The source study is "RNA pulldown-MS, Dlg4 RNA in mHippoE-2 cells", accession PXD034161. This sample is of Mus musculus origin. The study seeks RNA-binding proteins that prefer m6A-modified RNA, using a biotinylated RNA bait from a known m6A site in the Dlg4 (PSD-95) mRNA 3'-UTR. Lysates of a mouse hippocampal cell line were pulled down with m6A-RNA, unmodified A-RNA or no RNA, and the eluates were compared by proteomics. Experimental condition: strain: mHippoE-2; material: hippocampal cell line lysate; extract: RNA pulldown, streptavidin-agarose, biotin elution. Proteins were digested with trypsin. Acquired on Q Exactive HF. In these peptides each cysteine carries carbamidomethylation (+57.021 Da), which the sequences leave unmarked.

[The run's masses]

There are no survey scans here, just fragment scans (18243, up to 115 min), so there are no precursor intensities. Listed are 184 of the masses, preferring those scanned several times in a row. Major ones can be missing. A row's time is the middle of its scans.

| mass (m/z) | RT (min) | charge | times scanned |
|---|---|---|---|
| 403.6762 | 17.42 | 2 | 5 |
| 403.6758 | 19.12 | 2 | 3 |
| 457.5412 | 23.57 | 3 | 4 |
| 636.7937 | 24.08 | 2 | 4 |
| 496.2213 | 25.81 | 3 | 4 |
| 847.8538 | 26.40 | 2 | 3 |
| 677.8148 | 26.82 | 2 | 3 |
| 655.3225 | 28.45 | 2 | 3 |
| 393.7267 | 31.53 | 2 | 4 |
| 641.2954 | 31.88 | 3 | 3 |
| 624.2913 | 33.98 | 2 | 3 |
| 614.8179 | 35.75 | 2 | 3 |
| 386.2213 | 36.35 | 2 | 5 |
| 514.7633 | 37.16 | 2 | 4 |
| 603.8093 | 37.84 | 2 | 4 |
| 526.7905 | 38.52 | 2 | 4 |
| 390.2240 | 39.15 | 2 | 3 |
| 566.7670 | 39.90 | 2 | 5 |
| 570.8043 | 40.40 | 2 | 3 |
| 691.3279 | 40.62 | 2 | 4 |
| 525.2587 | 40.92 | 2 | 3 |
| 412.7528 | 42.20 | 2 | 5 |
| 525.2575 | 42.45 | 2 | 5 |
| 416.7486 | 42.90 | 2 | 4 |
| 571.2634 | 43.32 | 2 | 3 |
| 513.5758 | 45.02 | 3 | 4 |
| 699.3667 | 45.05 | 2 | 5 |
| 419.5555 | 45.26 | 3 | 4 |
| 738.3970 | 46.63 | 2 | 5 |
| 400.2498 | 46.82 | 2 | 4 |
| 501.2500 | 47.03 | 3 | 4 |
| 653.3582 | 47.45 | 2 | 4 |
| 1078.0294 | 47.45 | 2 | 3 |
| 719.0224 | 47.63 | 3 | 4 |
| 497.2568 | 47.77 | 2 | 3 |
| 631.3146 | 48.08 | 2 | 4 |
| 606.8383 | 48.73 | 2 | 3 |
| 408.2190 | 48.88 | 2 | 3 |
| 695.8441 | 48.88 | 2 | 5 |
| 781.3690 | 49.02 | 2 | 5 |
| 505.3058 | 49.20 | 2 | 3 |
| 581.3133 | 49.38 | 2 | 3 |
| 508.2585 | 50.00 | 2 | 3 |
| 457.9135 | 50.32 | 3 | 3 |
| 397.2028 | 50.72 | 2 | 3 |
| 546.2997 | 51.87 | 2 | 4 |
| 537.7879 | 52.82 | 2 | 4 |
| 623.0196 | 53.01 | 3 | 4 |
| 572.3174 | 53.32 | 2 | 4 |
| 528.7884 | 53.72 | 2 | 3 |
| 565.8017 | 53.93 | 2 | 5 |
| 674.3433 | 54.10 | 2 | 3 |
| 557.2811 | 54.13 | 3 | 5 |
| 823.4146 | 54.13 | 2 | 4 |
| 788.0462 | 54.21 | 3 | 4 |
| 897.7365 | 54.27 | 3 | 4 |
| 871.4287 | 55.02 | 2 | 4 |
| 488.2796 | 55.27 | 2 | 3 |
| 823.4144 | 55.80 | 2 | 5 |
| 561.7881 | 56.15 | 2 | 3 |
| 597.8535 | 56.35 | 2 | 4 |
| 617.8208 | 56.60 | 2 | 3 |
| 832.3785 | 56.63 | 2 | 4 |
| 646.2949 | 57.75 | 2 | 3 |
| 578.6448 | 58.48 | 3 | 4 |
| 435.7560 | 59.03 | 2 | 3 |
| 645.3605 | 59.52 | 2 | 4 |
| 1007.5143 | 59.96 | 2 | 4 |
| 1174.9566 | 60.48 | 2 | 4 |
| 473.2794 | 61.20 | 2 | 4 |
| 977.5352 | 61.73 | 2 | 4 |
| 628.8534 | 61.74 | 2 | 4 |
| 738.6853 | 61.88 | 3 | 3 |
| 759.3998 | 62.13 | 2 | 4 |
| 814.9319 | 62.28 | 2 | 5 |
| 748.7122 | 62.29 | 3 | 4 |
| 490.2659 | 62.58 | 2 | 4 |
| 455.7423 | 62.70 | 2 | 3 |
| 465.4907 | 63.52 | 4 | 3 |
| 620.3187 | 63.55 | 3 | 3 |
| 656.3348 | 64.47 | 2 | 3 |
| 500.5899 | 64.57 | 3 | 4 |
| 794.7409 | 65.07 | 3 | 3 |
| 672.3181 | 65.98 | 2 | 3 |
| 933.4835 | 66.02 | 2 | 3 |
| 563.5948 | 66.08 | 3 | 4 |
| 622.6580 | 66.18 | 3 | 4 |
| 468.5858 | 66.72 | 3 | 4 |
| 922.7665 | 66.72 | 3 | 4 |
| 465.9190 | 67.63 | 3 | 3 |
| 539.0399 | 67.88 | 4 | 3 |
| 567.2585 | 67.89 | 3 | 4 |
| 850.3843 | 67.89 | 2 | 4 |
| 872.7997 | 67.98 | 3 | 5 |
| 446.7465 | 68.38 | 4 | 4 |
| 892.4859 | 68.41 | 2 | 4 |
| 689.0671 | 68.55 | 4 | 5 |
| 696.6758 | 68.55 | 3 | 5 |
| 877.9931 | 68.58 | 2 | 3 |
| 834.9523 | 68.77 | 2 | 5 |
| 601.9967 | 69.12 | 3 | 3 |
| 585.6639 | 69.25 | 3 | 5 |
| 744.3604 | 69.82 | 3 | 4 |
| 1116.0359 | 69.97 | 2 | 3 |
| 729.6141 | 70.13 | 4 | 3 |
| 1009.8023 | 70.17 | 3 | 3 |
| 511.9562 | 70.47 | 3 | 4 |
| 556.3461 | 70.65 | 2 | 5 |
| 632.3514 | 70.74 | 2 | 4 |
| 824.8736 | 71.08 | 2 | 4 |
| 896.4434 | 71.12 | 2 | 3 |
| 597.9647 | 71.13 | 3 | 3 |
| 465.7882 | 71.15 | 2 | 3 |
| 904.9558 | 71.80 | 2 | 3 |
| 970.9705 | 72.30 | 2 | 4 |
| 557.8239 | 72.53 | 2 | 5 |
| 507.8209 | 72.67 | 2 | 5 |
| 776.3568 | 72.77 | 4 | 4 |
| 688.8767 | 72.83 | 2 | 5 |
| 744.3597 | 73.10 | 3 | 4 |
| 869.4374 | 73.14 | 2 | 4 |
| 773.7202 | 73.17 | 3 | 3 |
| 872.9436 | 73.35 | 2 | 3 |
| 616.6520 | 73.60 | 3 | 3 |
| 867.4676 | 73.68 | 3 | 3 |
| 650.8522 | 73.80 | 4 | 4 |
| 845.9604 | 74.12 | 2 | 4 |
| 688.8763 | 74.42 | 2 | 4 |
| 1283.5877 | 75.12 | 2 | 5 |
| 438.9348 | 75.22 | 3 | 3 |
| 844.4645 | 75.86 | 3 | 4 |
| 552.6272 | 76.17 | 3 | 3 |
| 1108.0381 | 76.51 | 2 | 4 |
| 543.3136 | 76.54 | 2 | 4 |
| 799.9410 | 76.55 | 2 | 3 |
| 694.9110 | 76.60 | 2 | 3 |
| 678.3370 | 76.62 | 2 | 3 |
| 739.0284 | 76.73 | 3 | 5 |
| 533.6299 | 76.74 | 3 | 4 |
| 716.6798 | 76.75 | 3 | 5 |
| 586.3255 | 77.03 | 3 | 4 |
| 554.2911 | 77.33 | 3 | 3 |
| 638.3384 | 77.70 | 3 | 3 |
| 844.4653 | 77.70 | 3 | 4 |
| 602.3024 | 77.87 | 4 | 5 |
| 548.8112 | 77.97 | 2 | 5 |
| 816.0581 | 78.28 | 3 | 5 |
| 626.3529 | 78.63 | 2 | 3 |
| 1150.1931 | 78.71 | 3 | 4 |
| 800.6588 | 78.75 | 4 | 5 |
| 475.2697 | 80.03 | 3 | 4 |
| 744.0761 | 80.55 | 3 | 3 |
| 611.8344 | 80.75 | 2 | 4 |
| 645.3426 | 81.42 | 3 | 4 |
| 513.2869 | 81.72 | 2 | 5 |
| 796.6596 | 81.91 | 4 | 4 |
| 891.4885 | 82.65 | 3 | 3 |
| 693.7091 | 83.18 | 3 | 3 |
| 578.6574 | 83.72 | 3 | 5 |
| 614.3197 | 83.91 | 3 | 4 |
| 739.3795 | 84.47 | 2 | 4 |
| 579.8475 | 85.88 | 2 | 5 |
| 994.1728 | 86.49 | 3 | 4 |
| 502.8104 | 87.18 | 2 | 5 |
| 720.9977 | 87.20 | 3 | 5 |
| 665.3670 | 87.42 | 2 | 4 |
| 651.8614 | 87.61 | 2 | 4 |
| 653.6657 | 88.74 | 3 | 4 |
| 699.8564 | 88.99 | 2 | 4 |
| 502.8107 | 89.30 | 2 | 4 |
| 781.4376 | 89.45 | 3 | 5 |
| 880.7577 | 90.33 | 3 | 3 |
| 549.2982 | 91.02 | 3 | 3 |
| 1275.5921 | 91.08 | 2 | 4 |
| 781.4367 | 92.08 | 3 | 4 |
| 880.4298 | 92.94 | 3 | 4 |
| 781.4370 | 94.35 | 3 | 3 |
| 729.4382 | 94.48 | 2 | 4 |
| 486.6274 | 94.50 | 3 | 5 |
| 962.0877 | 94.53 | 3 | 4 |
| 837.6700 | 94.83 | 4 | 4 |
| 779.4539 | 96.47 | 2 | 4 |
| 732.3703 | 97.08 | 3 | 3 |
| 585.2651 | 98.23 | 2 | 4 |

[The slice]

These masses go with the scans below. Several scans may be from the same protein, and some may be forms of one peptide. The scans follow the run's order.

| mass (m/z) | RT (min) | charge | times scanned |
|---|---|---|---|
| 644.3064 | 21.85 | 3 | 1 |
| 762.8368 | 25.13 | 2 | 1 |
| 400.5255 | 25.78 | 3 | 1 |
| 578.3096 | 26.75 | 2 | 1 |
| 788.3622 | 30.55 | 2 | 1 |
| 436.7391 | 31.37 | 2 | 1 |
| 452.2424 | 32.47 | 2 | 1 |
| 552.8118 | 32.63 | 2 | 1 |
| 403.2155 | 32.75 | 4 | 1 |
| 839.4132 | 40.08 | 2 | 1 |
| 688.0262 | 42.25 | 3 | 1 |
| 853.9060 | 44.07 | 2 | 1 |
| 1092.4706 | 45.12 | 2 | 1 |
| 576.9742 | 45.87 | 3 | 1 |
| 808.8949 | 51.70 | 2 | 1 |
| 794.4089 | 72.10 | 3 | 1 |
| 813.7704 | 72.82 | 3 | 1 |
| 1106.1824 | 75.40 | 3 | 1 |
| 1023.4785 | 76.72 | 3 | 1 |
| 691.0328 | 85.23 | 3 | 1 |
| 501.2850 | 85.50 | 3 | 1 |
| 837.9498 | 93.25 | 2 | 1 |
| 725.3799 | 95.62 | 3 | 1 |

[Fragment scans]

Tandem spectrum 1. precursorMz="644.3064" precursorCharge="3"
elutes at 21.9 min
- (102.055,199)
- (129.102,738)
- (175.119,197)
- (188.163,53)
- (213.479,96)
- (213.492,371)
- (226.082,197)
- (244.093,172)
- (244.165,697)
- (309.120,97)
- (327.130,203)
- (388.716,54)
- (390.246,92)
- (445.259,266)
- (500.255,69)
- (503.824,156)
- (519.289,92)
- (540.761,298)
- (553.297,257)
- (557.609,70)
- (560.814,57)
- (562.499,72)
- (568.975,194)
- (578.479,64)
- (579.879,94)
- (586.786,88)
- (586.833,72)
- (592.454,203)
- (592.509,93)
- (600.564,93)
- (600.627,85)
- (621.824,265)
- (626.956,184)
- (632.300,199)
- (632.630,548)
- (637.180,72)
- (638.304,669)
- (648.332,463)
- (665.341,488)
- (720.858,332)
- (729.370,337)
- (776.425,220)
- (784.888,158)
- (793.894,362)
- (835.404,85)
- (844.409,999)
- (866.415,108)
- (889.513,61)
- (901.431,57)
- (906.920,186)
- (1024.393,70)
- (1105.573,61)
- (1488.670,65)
Fragment ions:
y(1) +R: 175.119
y(3) +SK: 390.246
y(4) +E: 519.289
y(5) +E: 648.332
y(6) +K: 776.425
y(6)^2+: 388.716
y(7) +I: 889.513
y(7)^2+: 445.259
y(9) +SE: 1105.573
y(9)^2+: 553.297
y(10)^2+ +H: 621.824
y(11)^2+ +S: 665.341
y(12)^2+ +Q: 729.370
y(13)^2+ +E: 793.894
y(14)^2+ +T: 844.409
y(15)^2+ +N: 901.431
b(2) +EN: 244.093
y(12)-17^2+: 720.858
y(13)-18^2+: 784.888
y(14)-18^2+: 835.404
b(2)-18: 226.082
b(3)-18: 327.130
b(9)-18: 1024.393
a(1): 102.055
prec-18^3+: 638.304
Assignment: ENTEQSHSEIKEESKR, probability 99%

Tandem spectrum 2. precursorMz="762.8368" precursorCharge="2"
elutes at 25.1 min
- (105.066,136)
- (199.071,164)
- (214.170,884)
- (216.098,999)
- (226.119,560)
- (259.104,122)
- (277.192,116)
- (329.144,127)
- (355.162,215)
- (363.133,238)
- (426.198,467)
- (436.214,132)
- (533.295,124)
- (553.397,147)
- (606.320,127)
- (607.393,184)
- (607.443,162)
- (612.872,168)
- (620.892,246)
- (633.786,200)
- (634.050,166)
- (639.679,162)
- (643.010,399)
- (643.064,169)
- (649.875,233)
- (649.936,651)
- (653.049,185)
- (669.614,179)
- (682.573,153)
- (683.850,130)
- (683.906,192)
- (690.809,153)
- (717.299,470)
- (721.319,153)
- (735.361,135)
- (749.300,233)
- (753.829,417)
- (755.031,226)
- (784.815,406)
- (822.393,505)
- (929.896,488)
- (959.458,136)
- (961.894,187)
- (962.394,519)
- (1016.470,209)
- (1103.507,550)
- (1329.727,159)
Fragment ions:
y(4): 436.214
y(6) +GI: 606.320
y(7) +E: 735.361
y(8) +S: 822.393
y(9) +H: 959.458
y(10) +G: 1016.470
y(11) +S: 1103.507
y(12)^2+ +Y: 633.786
y(13)^2+ +N: 690.809
b(3) +SGN: 259.104
prec-18^2+: 753.829
Assignment: SGNYSGHSEGISSSR, probability 99%

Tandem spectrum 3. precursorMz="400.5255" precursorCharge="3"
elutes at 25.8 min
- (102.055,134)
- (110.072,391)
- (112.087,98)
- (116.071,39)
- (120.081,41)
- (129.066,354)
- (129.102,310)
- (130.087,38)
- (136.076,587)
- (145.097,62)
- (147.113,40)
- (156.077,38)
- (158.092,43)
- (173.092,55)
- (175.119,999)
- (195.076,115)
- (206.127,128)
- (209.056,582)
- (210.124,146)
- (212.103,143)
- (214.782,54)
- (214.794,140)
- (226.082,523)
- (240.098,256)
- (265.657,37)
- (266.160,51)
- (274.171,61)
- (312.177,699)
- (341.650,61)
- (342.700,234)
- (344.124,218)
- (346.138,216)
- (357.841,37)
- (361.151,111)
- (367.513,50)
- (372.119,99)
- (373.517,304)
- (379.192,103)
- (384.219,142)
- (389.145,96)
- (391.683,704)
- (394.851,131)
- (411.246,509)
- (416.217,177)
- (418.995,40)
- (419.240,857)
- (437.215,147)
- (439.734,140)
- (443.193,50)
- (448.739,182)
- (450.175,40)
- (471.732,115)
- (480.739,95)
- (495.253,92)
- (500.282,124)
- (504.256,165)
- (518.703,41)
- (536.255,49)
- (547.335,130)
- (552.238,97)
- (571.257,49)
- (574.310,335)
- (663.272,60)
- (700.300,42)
Fragment ions:
y(1) +R: 175.119
y(3) +PF: 419.240
y(3)^2+: 210.124
y(4) +K: 547.335
y(4)^2+: 274.171
y(5)^2+ +H: 342.700
y(6)^2+ +M(ox): 416.217
y(7)^2+ +E: 480.739
b(2) +(pyro)-QQ: 240.098
y(1)-17: 158.092
y(4)-17^2+: 265.657
y(6)-64^2+: 384.219
y(7)-64^2+: 448.739
y(7)-18^2+: 471.732
y(8)-17^2+: 536.255
a(2): 212.103
prec-64^3+: 379.192
prec-17^3+: 394.851
imm E: 102.055
imm H: 110.072
imm R-17: 112.087
imm F: 120.081
Assignment: (pyro)-QQEM(ox)HKPFR, probability 99%

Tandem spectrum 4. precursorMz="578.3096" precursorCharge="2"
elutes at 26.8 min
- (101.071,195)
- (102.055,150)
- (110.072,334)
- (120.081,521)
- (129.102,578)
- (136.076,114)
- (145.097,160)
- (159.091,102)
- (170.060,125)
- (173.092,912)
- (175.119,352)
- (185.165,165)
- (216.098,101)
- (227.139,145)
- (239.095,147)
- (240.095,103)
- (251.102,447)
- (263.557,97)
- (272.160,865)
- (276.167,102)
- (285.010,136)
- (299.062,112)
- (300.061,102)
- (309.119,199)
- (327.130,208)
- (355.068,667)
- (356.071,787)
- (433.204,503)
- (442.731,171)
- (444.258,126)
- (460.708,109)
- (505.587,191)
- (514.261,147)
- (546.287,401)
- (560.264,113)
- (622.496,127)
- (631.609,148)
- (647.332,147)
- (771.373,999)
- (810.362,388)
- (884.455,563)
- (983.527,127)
Fragment ions:
y(9): 771.373
y(10) +L: 884.455
y(10)^2+: 442.731
y(11) +V: 983.527
b(2) +TA: 173.092
b(3) +V: 272.160
y(1)-18: 129.102
a(2): 145.097
internal-GGT: 216.098
imm H: 110.072
Assignment: TAVLGGTASGHGK, probability 90%

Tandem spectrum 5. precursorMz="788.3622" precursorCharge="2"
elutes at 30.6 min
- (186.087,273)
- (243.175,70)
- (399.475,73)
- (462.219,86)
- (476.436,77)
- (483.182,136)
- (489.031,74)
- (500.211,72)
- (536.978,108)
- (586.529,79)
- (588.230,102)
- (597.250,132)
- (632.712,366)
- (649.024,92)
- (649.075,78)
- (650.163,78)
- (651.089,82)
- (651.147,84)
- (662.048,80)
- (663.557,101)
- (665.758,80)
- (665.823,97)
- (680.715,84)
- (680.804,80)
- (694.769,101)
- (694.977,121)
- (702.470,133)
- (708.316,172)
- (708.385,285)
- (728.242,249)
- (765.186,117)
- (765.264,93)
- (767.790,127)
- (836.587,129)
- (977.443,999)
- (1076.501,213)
Fragment ions:
y(4): 462.219
y(9): 977.443
y(10) +V: 1076.501
b(2) +NA: 186.087
b(5) +NAE: 500.211
b(5)-17: 483.182
Assignment: NANAEVPSTTEDAEK, probability 90%

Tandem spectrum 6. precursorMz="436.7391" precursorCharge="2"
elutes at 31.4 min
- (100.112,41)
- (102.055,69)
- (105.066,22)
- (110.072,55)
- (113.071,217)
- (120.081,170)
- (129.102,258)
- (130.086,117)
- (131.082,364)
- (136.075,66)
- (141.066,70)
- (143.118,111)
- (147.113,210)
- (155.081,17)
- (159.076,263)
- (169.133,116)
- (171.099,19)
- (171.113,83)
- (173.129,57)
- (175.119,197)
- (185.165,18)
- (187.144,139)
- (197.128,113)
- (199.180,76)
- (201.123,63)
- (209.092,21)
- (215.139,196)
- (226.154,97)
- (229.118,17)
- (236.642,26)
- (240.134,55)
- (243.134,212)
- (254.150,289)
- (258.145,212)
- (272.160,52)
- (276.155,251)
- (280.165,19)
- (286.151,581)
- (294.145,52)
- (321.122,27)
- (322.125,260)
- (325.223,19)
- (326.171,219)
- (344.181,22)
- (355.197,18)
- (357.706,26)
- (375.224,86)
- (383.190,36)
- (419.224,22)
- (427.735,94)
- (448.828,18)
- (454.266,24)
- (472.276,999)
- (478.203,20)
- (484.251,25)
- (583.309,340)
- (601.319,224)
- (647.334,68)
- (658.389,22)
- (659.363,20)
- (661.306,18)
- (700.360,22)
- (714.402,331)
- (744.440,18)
Fragment ions:
y(1) +K: 147.113
y(2) +E: 276.155
y(3) +V: 375.224
y(4) +P: 472.276
y(4)^2+: 236.642
y(5) +E: 601.319
y(6) +L: 714.402
y(6)^2+: 357.706
b(2) +GT: 159.076
b(3) +L: 272.160
y(1)-18: 129.102
y(1)-17: 130.086
y(2)-18: 258.145
y(4)-18: 454.266
y(5)-18: 583.309
b(2)-18: 141.066
b(3)-18: 254.150
b(4)-18: 383.190
a(2): 131.082
prec-18^2+: 427.735
internal-PV-28: 169.133
internal-TL-28: 187.144
internal-PV: 197.128
internal-VE-28: 201.123
internal-TL: 215.139
internal-VE: 229.118
internal-LE: 243.134
internal-EPV: 326.171
internal-TLE: 344.181
imm E: 102.055
Assignment: GTLEPVEK, probability 99%

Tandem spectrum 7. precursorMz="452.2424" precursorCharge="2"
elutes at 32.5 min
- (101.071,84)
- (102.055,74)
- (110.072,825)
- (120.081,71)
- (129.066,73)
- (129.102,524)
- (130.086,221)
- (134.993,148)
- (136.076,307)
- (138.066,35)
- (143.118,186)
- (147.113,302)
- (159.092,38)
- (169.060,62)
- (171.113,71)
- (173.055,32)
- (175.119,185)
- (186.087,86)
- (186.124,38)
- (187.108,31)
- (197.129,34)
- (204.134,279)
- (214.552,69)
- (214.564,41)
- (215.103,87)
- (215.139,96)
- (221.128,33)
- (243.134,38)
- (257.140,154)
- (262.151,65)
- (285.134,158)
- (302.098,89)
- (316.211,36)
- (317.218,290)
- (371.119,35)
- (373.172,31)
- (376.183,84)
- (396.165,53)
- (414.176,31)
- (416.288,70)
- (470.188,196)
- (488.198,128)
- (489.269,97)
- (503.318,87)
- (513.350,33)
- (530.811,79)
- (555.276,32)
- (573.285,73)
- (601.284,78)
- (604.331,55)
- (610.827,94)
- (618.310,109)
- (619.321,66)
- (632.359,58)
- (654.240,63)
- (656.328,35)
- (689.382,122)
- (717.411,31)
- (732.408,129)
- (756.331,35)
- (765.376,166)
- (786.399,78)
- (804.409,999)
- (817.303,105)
Fragment ions:
y(1) +K: 147.113
y(2) +G: 204.134
y(3) +I: 317.218
y(4) +V: 416.288
y(5) +S: 503.318
y(6) +E: 632.359
y(7) +G: 689.382
y(8) +N(deam): 804.409
b(2) +VN(deam): 215.103
b(5) +GES: 488.198
y(1)-18: 129.102
y(1)-17: 130.086
y(2)-18: 186.124
y(8)-18: 786.399
b(5)-18: 470.188
a(2): 187.108
internal-N(deam)GE: 302.098
internal-GESV: 373.172
imm E: 102.055
Assignment: VN(deam)GESVIGK, probability 99%

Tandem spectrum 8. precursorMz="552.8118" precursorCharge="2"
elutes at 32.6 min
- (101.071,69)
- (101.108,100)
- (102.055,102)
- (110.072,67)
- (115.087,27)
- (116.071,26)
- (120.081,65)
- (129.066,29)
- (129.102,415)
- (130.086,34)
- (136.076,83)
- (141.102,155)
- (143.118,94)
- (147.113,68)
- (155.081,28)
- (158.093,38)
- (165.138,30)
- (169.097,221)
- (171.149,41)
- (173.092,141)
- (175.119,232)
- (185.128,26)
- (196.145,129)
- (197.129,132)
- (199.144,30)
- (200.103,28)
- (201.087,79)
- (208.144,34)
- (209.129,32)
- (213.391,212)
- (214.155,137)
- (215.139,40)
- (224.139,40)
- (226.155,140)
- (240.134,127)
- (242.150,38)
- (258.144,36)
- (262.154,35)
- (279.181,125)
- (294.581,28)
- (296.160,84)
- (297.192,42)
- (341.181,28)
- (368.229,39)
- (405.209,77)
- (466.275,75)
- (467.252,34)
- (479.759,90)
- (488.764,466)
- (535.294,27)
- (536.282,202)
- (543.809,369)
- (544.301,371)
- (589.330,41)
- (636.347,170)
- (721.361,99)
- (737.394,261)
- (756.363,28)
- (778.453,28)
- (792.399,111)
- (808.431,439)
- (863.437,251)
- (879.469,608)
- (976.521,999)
Fragment ions:
y(1) +R: 175.119
y(6): 636.347
y(7) +T: 737.394
y(8) +A: 808.431
y(9) +A: 879.469
y(10) +P: 976.521
y(10)^2+: 488.764
b(2) +KP: 226.155
b(3) +A: 297.192
b(4) +A: 368.229
y(1)-17: 158.093
y(10)-18^2+: 479.759
b(2)-18: 208.144
b(2)-17: 209.129
b(3)-18: 279.181
a(1): 101.108
prec-18^2+: 543.809
prec-17^2+: 544.301
internal-PA-28: 141.102
internal-AT-18: 155.081
internal-PA: 169.097
internal-AT: 173.092
internal-PAA: 240.134
internal-PAAT: 341.181
imm F: 120.081
Assignment: KPAATGTFGVR, probability 99%

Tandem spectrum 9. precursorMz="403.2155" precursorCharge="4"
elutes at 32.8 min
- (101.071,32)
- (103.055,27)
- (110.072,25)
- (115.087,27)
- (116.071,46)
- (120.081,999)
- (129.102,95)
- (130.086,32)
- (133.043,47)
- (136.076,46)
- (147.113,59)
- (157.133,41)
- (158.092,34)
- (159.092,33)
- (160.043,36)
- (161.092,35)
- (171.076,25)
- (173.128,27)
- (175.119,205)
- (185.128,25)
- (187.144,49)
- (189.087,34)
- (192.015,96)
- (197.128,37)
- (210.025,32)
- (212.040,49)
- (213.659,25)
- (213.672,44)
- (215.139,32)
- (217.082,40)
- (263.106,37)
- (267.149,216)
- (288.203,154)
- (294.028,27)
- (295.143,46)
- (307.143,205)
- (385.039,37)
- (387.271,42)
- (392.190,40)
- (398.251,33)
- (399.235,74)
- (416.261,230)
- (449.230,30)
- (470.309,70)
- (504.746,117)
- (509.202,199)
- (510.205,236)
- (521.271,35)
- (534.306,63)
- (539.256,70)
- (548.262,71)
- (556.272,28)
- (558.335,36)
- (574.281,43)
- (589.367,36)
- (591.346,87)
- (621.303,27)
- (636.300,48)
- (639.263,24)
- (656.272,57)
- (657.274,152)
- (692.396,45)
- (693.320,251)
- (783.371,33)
Fragment ions:
y(1) +R: 175.119
y(2) +I: 288.203
y(3) +Q: 416.261
b(2) +ST: 189.087
b(7): 783.371
b(7)^2+: 392.190
b(9)^2+ +PQ: 504.746
b(10)^2+ +S: 548.262
y(1)-17: 158.092
y(3)-18: 398.251
y(3)-17: 399.235
b(2)-18: 171.076
b(10)-18^2+: 539.256
a(2): 161.092
imm Q: 101.071
imm H: 110.072
Assignment: STSHDRVPQSVQIR, probability 99%

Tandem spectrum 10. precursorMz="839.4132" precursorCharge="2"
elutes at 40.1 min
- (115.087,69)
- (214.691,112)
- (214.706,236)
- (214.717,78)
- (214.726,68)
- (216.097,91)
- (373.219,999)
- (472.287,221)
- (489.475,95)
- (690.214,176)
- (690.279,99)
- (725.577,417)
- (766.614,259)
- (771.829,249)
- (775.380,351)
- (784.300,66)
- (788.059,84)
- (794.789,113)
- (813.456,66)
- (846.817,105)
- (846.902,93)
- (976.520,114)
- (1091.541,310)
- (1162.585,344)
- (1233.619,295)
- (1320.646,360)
Fragment ions:
y(3) +PTR: 373.219
y(4) +V: 472.287
y(7) +NQV: 813.456
y(8) +Y: 976.520
y(9) +D: 1091.541
y(10) +A: 1162.585
y(11) +A: 1233.619
y(12) +S: 1320.646
a(2): 115.087
internal-SQ: 216.097
Assignment: AASQSAADYNQVVPTR, probability 99%

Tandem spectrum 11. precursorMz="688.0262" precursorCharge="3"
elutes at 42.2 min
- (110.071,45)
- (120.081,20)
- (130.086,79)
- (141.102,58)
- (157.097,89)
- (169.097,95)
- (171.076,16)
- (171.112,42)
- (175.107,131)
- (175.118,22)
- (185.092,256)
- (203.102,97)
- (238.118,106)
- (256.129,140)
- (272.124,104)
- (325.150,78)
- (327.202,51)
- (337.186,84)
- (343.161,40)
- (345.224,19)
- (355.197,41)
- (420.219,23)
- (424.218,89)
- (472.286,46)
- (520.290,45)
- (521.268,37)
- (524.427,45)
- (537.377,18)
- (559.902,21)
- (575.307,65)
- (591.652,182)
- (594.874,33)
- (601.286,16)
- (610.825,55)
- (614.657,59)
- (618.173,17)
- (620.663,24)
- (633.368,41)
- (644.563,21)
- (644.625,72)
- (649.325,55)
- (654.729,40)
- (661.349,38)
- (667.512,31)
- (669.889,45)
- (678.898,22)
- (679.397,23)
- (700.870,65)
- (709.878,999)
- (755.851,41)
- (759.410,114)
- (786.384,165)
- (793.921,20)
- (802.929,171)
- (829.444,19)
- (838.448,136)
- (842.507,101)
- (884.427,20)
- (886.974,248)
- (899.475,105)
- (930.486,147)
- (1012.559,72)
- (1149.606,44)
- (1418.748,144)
Fragment ions:
y(1) +R: 175.118
y(4) +TGS: 420.219
y(5) +T: 521.268
y(6) +Q: 649.325
y(7) +H: 786.384
y(8) +I: 899.475
y(9) +L: 1012.559
y(10) +H: 1149.606
y(10)^2+: 575.307
y(11)^2+ +A: 610.825
y(12)^2+ +T: 661.349
y(13) +P: 1418.748
y(13)^2+: 709.878
y(14)^2+ +V: 759.410
y(15)^2+ +S: 802.929
y(16)^2+ +A: 838.448
y(17)^2+ +P: 886.974
y(17)^3+: 591.652
y(18)^2+ +S: 930.486
y(18)^3+: 620.663
b(2) +TT: 203.102
y(13)-18^2+: 700.870
y(15)-18^2+: 793.921
y(16)-18^2+: 829.444
b(2)-18: 185.092
b(3)-18: 272.124
a(2): 175.107
internal-PA-28: 141.102
internal-PA: 169.097
internal-SPA-18: 238.118
internal-SPA: 256.129
internal-SPAS: 343.161
internal-PASV: 355.197
internal-PTAHL: 520.290
internal-PTAHLI: 633.368
imm H: 110.071
Assignment: TTSPASVPTAHLIHQTTGSR, probability 99%

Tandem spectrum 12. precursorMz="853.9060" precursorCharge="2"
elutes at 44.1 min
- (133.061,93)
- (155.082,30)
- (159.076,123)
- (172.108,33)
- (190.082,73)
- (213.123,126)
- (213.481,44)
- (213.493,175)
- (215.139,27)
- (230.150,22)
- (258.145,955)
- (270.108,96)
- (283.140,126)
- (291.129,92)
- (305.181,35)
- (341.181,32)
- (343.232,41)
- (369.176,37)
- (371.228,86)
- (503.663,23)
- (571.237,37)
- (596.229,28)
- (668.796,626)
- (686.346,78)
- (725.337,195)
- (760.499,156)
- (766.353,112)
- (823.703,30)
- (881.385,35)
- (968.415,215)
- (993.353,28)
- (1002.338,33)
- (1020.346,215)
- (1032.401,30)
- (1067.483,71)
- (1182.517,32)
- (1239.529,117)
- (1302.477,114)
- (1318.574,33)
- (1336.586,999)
Fragment ions:
y(3) +SAK: 305.181
y(8): 766.353
y(9) +D: 881.385
y(10) +S: 968.415
y(11) +V: 1067.483
y(12) +D: 1182.517
y(13) +G: 1239.529
y(14) +P: 1336.586
y(14)^2+: 668.796
y(15)^2+ +L: 725.337
b(2) +TG: 159.076
b(3) +V: 258.145
b(4) +L: 371.228
y(14)-18: 1318.574
a(3): 230.150
a(4): 343.232
internal-PG: 155.082
internal-PGD: 270.108
internal-PGDV: 369.176
internal-PGDVSD: 571.237
Assignment: TGVLPGDVSDSATSDSAK, probability 99%

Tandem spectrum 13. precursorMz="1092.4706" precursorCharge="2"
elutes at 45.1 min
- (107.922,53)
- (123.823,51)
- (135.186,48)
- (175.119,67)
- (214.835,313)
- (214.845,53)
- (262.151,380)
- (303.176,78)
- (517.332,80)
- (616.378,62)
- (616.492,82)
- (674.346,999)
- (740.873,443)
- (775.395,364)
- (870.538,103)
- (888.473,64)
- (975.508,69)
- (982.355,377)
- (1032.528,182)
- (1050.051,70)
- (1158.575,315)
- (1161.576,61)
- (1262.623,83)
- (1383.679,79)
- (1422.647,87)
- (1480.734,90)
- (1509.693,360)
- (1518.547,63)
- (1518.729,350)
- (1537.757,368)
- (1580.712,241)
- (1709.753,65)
Fragment ions:
y(1) +R: 175.119
y(2) +S: 262.151
y(6): 674.346
y(7) +T: 775.395
y(8) +L: 888.473
y(9) +S: 975.508
y(10) +G: 1032.528
y(11) +E: 1161.576
y(12) +T: 1262.623
y(13) +C: 1422.647
y(14) +S: 1509.693
y(15) +A: 1580.712
y(16) +E: 1709.753
Assignment: NSEGSEASCTEGSLTPSLDSR, probability 99%

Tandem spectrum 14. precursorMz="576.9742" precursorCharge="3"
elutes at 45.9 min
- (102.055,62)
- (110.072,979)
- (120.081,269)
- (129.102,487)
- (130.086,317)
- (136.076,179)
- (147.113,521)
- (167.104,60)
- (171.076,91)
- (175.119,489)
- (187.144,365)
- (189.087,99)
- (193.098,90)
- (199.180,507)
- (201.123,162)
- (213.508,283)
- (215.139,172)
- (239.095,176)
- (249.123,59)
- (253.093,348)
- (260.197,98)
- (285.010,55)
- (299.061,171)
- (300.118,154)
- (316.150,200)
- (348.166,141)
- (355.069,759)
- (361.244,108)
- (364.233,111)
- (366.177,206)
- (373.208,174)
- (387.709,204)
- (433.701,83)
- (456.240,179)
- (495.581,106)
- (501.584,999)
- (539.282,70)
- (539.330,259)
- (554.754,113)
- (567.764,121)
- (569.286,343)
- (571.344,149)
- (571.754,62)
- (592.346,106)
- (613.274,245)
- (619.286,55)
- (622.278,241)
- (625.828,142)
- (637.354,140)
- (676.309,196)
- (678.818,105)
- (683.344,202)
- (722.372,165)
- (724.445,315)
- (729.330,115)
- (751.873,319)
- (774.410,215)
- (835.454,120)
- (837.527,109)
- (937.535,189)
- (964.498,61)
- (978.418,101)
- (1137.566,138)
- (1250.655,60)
Fragment ions:
y(1) +K: 147.113
y(2) +L: 260.197
y(3) +T: 361.244
y(5) +FE: 637.354
y(6) +H: 774.410
y(6)^2+: 387.709
y(7)^2+ +H: 456.240
y(9) +PE: 1137.566
y(9)^2+: 569.286
y(10) +L: 1250.655
y(10)^2+: 625.828
y(11)^2+ +D: 683.344
y(12)^2+ +H: 751.873
y(12)^3+: 501.584
y(13)^3+ +I: 539.282
b(3) +LIH: 364.233
b(5) +DL: 592.346
y(1)-18: 129.102
y(1)-17: 130.086
a(2): 199.180
internal-IHD: 366.177
imm E: 102.055
imm H: 110.072
imm F: 120.081
Assignment: LIHDLPEHHFETLK, probability 99%

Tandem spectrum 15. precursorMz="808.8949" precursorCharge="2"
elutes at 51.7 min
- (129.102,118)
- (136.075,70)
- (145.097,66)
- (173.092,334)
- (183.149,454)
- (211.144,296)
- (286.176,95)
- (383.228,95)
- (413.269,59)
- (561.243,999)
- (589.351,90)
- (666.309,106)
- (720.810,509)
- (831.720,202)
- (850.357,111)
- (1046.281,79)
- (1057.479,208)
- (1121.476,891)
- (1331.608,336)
Fragment ions:
y(8): 850.357
y(11) +PSS: 1121.476
y(11)^2+: 561.243
y(13) +PL: 1331.608
y(13)^2+: 666.309
b(2) +TA: 173.092
b(3) +I: 286.176
b(4) +P: 383.228
y(1)-18: 129.102
y(11)-64: 1057.479
a(2): 145.097
internal-IP-28: 183.149
internal-IP: 211.144
Assignment: TAIPLPSSPEADM(ox)SGK, probability 90%

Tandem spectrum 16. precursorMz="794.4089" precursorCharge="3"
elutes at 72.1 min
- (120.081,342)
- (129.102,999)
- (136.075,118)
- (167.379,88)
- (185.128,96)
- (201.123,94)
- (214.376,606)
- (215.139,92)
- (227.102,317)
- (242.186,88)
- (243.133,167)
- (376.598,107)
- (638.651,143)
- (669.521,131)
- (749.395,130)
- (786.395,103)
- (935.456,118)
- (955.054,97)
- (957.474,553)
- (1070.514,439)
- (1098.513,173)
Fragment ions:
y(6): 749.395
y(8) +AD: 935.456
y(9) +Y: 1098.513
y(16)^2+: 957.474
y(18)^2+ +PE: 1070.514
b(2) +KL: 242.186
imm F: 120.081
imm Y: 136.075
Assignment: KLPEPLFTNDKYADFIEANR, probability 90%

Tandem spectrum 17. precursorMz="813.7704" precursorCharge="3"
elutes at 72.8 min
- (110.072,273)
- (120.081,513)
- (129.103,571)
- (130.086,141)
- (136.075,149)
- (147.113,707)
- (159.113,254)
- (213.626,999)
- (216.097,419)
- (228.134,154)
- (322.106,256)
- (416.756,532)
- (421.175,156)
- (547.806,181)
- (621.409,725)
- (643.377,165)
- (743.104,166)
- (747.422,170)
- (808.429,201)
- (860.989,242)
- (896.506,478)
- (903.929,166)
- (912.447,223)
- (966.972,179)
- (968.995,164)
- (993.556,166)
Fragment ions:
y(1) +K: 147.113
y(3)^2+ +VA: 159.113
y(15)^2+: 747.422
y(17)^2+ +NI: 860.989
y(18)^2+ +A: 896.506
b(3) +SSM(ox): 322.106
b(4) +V: 421.175
y(1)-18: 129.103
y(1)-17: 130.086
imm H: 110.072
Assignment: SSM(ox)VQVANITQAGLTHGINLAVAK, probability 90%

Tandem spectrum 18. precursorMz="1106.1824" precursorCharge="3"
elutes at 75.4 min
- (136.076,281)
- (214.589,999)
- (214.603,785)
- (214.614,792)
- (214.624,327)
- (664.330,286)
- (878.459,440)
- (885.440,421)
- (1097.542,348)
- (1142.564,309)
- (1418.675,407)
Fragment ions:
y(6): 664.330
y(8) +LT: 878.459
y(10) +TY: 1142.564
b(8): 885.440
imm Y: 136.076
Assignment: HSEFLSIAGTTTSDYSTTSSTTYLTSLDSSR, probability 60%

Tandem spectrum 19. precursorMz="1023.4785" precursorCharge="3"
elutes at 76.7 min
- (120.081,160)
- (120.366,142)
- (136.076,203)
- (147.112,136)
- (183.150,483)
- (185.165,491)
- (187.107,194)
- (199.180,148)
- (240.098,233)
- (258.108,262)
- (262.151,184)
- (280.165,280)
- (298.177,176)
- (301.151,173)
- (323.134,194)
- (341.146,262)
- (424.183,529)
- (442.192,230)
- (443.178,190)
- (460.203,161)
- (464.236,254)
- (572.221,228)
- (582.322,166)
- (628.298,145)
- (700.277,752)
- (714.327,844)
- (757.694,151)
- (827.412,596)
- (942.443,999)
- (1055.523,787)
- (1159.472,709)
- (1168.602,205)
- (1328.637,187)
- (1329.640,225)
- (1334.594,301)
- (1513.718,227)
Fragment ions:
y(1) +K: 147.112
y(4) +SET: 464.236
y(6) +SY: 714.327
y(7) +I: 827.412
y(8) +D: 942.443
y(9) +I: 1055.523
y(10) +L: 1168.602
y(11) +C: 1328.637
y(13) +NA: 1513.718
b(2) +EQ: 258.108
b(4) +TT: 460.203
b(10): 1159.472
b(2)-18: 240.098
b(3)-18: 341.146
b(4)-18: 442.192
b(4)-17: 443.178
internal-SV: 187.107
internal-PIS-18: 280.165
internal-PIS: 298.177
internal-SVN: 301.151
internal-PSEEE: 572.221
internal-PISVNA: 582.322
internal-PSEEEQ: 700.277
imm Y: 136.076
y(11) isotope: 1329.640
Assignment: EQTTPSEEEQPISVNACLIDISYSETK, probability 90%

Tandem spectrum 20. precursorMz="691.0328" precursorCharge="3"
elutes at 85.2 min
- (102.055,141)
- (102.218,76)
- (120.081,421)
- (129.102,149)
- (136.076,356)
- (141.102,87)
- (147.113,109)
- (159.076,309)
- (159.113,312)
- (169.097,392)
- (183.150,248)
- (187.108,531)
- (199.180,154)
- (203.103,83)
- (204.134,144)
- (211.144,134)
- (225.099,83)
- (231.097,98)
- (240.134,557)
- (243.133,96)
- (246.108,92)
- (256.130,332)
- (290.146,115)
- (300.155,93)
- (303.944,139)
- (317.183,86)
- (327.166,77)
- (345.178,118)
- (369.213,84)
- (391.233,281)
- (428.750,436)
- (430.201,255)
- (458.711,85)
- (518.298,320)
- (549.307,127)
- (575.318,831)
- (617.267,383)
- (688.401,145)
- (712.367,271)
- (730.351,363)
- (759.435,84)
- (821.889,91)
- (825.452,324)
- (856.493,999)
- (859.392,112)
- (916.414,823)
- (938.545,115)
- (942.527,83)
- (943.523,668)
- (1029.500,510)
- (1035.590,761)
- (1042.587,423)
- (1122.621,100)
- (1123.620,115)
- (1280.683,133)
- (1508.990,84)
Fragment ions:
y(1) +K: 147.113
y(3) +PF: 391.233
y(5) +PS: 575.318
y(6) +L: 688.401
y(7) +A: 759.435
y(8) +P: 856.493
y(8)^2+: 428.750
y(9) +S: 943.523
y(10) +V: 1042.587
b(2) +SH: 225.099
b(6): 617.267
b(7) +I: 730.351
b(8) +E: 859.392
b(8)^2+: 430.201
b(9) +G: 916.414
b(9)^2+: 458.711
b(10) +I: 1029.500
y(1)-18: 129.102
internal-PA-28: 141.102
internal-TG: 159.076
internal-VS-28: 159.113
internal-PA: 169.097
internal-LP-28: 183.150
internal-VS: 187.108
internal-LP: 211.144
internal-IE: 243.133
internal-STG: 246.108
internal-SPA: 256.130
internal-IEG: 300.155
internal-SPAL: 369.213
imm E: 102.055
imm F: 120.081
Assignment: SHSTGFIEGIVSPALPSPFK, probability 99%

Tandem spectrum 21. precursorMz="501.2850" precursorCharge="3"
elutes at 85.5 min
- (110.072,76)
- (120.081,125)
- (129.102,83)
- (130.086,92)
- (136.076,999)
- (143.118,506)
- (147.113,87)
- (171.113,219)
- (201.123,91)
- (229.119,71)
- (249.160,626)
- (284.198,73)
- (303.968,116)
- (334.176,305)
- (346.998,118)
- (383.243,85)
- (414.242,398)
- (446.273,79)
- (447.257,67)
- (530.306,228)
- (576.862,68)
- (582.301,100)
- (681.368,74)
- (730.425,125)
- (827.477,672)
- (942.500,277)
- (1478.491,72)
Fragment ions:
y(1) +K: 147.113
y(3) +HV: 383.243
y(4) +F: 530.306
y(6) +SI: 730.425
y(7) +P: 827.477
y(7)^2+: 414.242
y(8) +D: 942.500
b(3) +LYG: 334.176
b(4) +L: 447.257
y(1)-18: 129.102
y(1)-17: 130.086
a(2): 249.160
internal-GL-28: 143.118
internal-GL: 171.113
internal-SI: 201.123
internal-LD: 229.119
internal-GLL: 284.198
internal-PSIFH: 582.301
internal-PSIFHV: 681.368
imm H: 110.072
imm F: 120.081
imm Y: 136.076
Assignment: LYGLLDPSIFHVK, probability 98%

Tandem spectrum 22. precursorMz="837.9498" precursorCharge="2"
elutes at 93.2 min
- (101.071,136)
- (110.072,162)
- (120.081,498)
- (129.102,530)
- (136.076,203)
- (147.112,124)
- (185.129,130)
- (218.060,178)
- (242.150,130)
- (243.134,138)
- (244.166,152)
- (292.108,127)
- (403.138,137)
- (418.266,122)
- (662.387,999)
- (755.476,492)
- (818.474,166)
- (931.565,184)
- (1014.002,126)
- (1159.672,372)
Fragment ions:
y(1) +K: 147.112
y(4) +ASL: 418.266
y(6) +PF: 662.387
y(8) +GV: 818.474
y(9) +L: 931.565
y(11) +DL: 1159.672
b(2) +GC: 218.060
b(4) +GQ: 403.138
y(1)-18: 129.102
internal-QL: 242.150
imm Q: 101.071
imm F: 120.081
Assignment: GCGQLDLLGVPFASLK, probability 99%

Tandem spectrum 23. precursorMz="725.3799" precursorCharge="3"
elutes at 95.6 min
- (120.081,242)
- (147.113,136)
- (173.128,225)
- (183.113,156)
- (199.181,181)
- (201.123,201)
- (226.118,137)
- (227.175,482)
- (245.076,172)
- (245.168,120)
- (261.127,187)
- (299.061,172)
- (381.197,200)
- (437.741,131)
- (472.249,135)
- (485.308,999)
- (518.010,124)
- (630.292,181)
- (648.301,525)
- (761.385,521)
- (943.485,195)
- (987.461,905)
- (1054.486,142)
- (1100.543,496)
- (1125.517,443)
Fragment ions:
y(1) +K: 147.113
y(4) +PQL: 485.308
y(8): 987.461
y(9) +L: 1100.543
b(2) +M(ox)I: 261.127
b(7): 648.301
b(8) +I: 761.385
b(7)-18: 630.292
b(10)-18: 943.485
internal-IS-28: 173.128
internal-IS-18: 183.113
internal-II-28: 199.181
internal-IS: 201.123
internal-PQ: 226.118
internal-II: 227.175
internal-DE: 245.076
Assignment: M(ox)ITSAAGIISLLDEEEPQLK, probability 90%

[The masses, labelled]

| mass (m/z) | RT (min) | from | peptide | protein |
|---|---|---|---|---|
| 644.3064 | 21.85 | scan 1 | ENTEQSHSEIKEESKR | Arhgap21 |
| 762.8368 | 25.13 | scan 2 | SGNYSGHSEGISSSR | Arhgap21 |
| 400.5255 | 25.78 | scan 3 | (pyro)-QQEM(ox)HKPFR | Arhgap21 |
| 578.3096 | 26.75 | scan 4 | TAVLGGTASGHGK | Axin1 |
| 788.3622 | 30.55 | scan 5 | NANAEVPSTTEDAEK | Axin1 |
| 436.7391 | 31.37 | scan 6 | GTLEPVEK | Hspa1a (or a close relative) |
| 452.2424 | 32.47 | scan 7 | VN(deam)GESVIGK | Arhgap21 |
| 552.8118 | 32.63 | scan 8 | KPAATGTFGVR | Arhgap21 |
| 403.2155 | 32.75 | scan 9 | STSHDRVPQSVQIR | Arhgap21 |
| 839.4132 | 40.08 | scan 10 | AASQSAADYNQVVPTR | Arhgap21 |
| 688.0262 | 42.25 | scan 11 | TTSPASVPTAHLIHQTTGSR | Arhgap21 |
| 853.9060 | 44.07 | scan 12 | TGVLPGDVSDSATSDSAK | Arhgap21 |
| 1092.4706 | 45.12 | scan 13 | NSEGSEASCTEGSLTPSLDSR | Arhgap21 |
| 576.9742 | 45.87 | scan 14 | LIHDLPEHHFETLK | Arhgap21 |
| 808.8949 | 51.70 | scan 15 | TAIPLPSSPEADM(ox)SGK | Nuak1 |
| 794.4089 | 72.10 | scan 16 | KLPEPLFTNDKYADFIEANR | Arhgap21 |
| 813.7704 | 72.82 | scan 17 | SSM(ox)VQVANITQAGLTHGINLAVAK | Inpp5f |
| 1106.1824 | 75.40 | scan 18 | HSEFLSIAGTTTSDYSTTSSTTYLTSLDSSR (uncertain) | Arhgap21, if the peptide is right |
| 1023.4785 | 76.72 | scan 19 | EQTTPSEEEQPISVNACLIDISYSETK | Arhgap21 |
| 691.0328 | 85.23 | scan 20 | SHSTGFIEGIVSPALPSPFK | Nuak1 |
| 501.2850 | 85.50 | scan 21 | LYGLLDPSIFHVK | Noc4l |
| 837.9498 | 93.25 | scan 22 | GCGQLDLLGVPFASLK | Chtf18 |
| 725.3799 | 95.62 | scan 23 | M(ox)ITSAAGIISLLDEEEPQLK | Psmd1 |

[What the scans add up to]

- Scans 1, 2, 3, 7, 8, 9, 10, 11, 12, 13, 14, 16 and 19: 13 peptides of Rho GTPase-activating protein 21 (Arhgap21, Q6DFV3). These scans cover residues 133-141, 313-332, 343-357, 412-427, 436-449, 541-549, 972-998, 1132-1142, 1223-1242, 1256-1269, 1369-1386, 1439-1454 and 1655-1675 of its 1945 residues. Scan 18 may belong here too.
- Scans 4 and 5: 2 peptides of Axin-1 (Axin1, O35625). These scans cover residues 501-513 and 610-624 of its 863 residues.
- Scans 15 and 20: 2 peptides of NUAK family SNF1-like kinase 1 (Nuak1, Q641K5). These scans cover residues 412-431 and 439-454 of its 658 residues.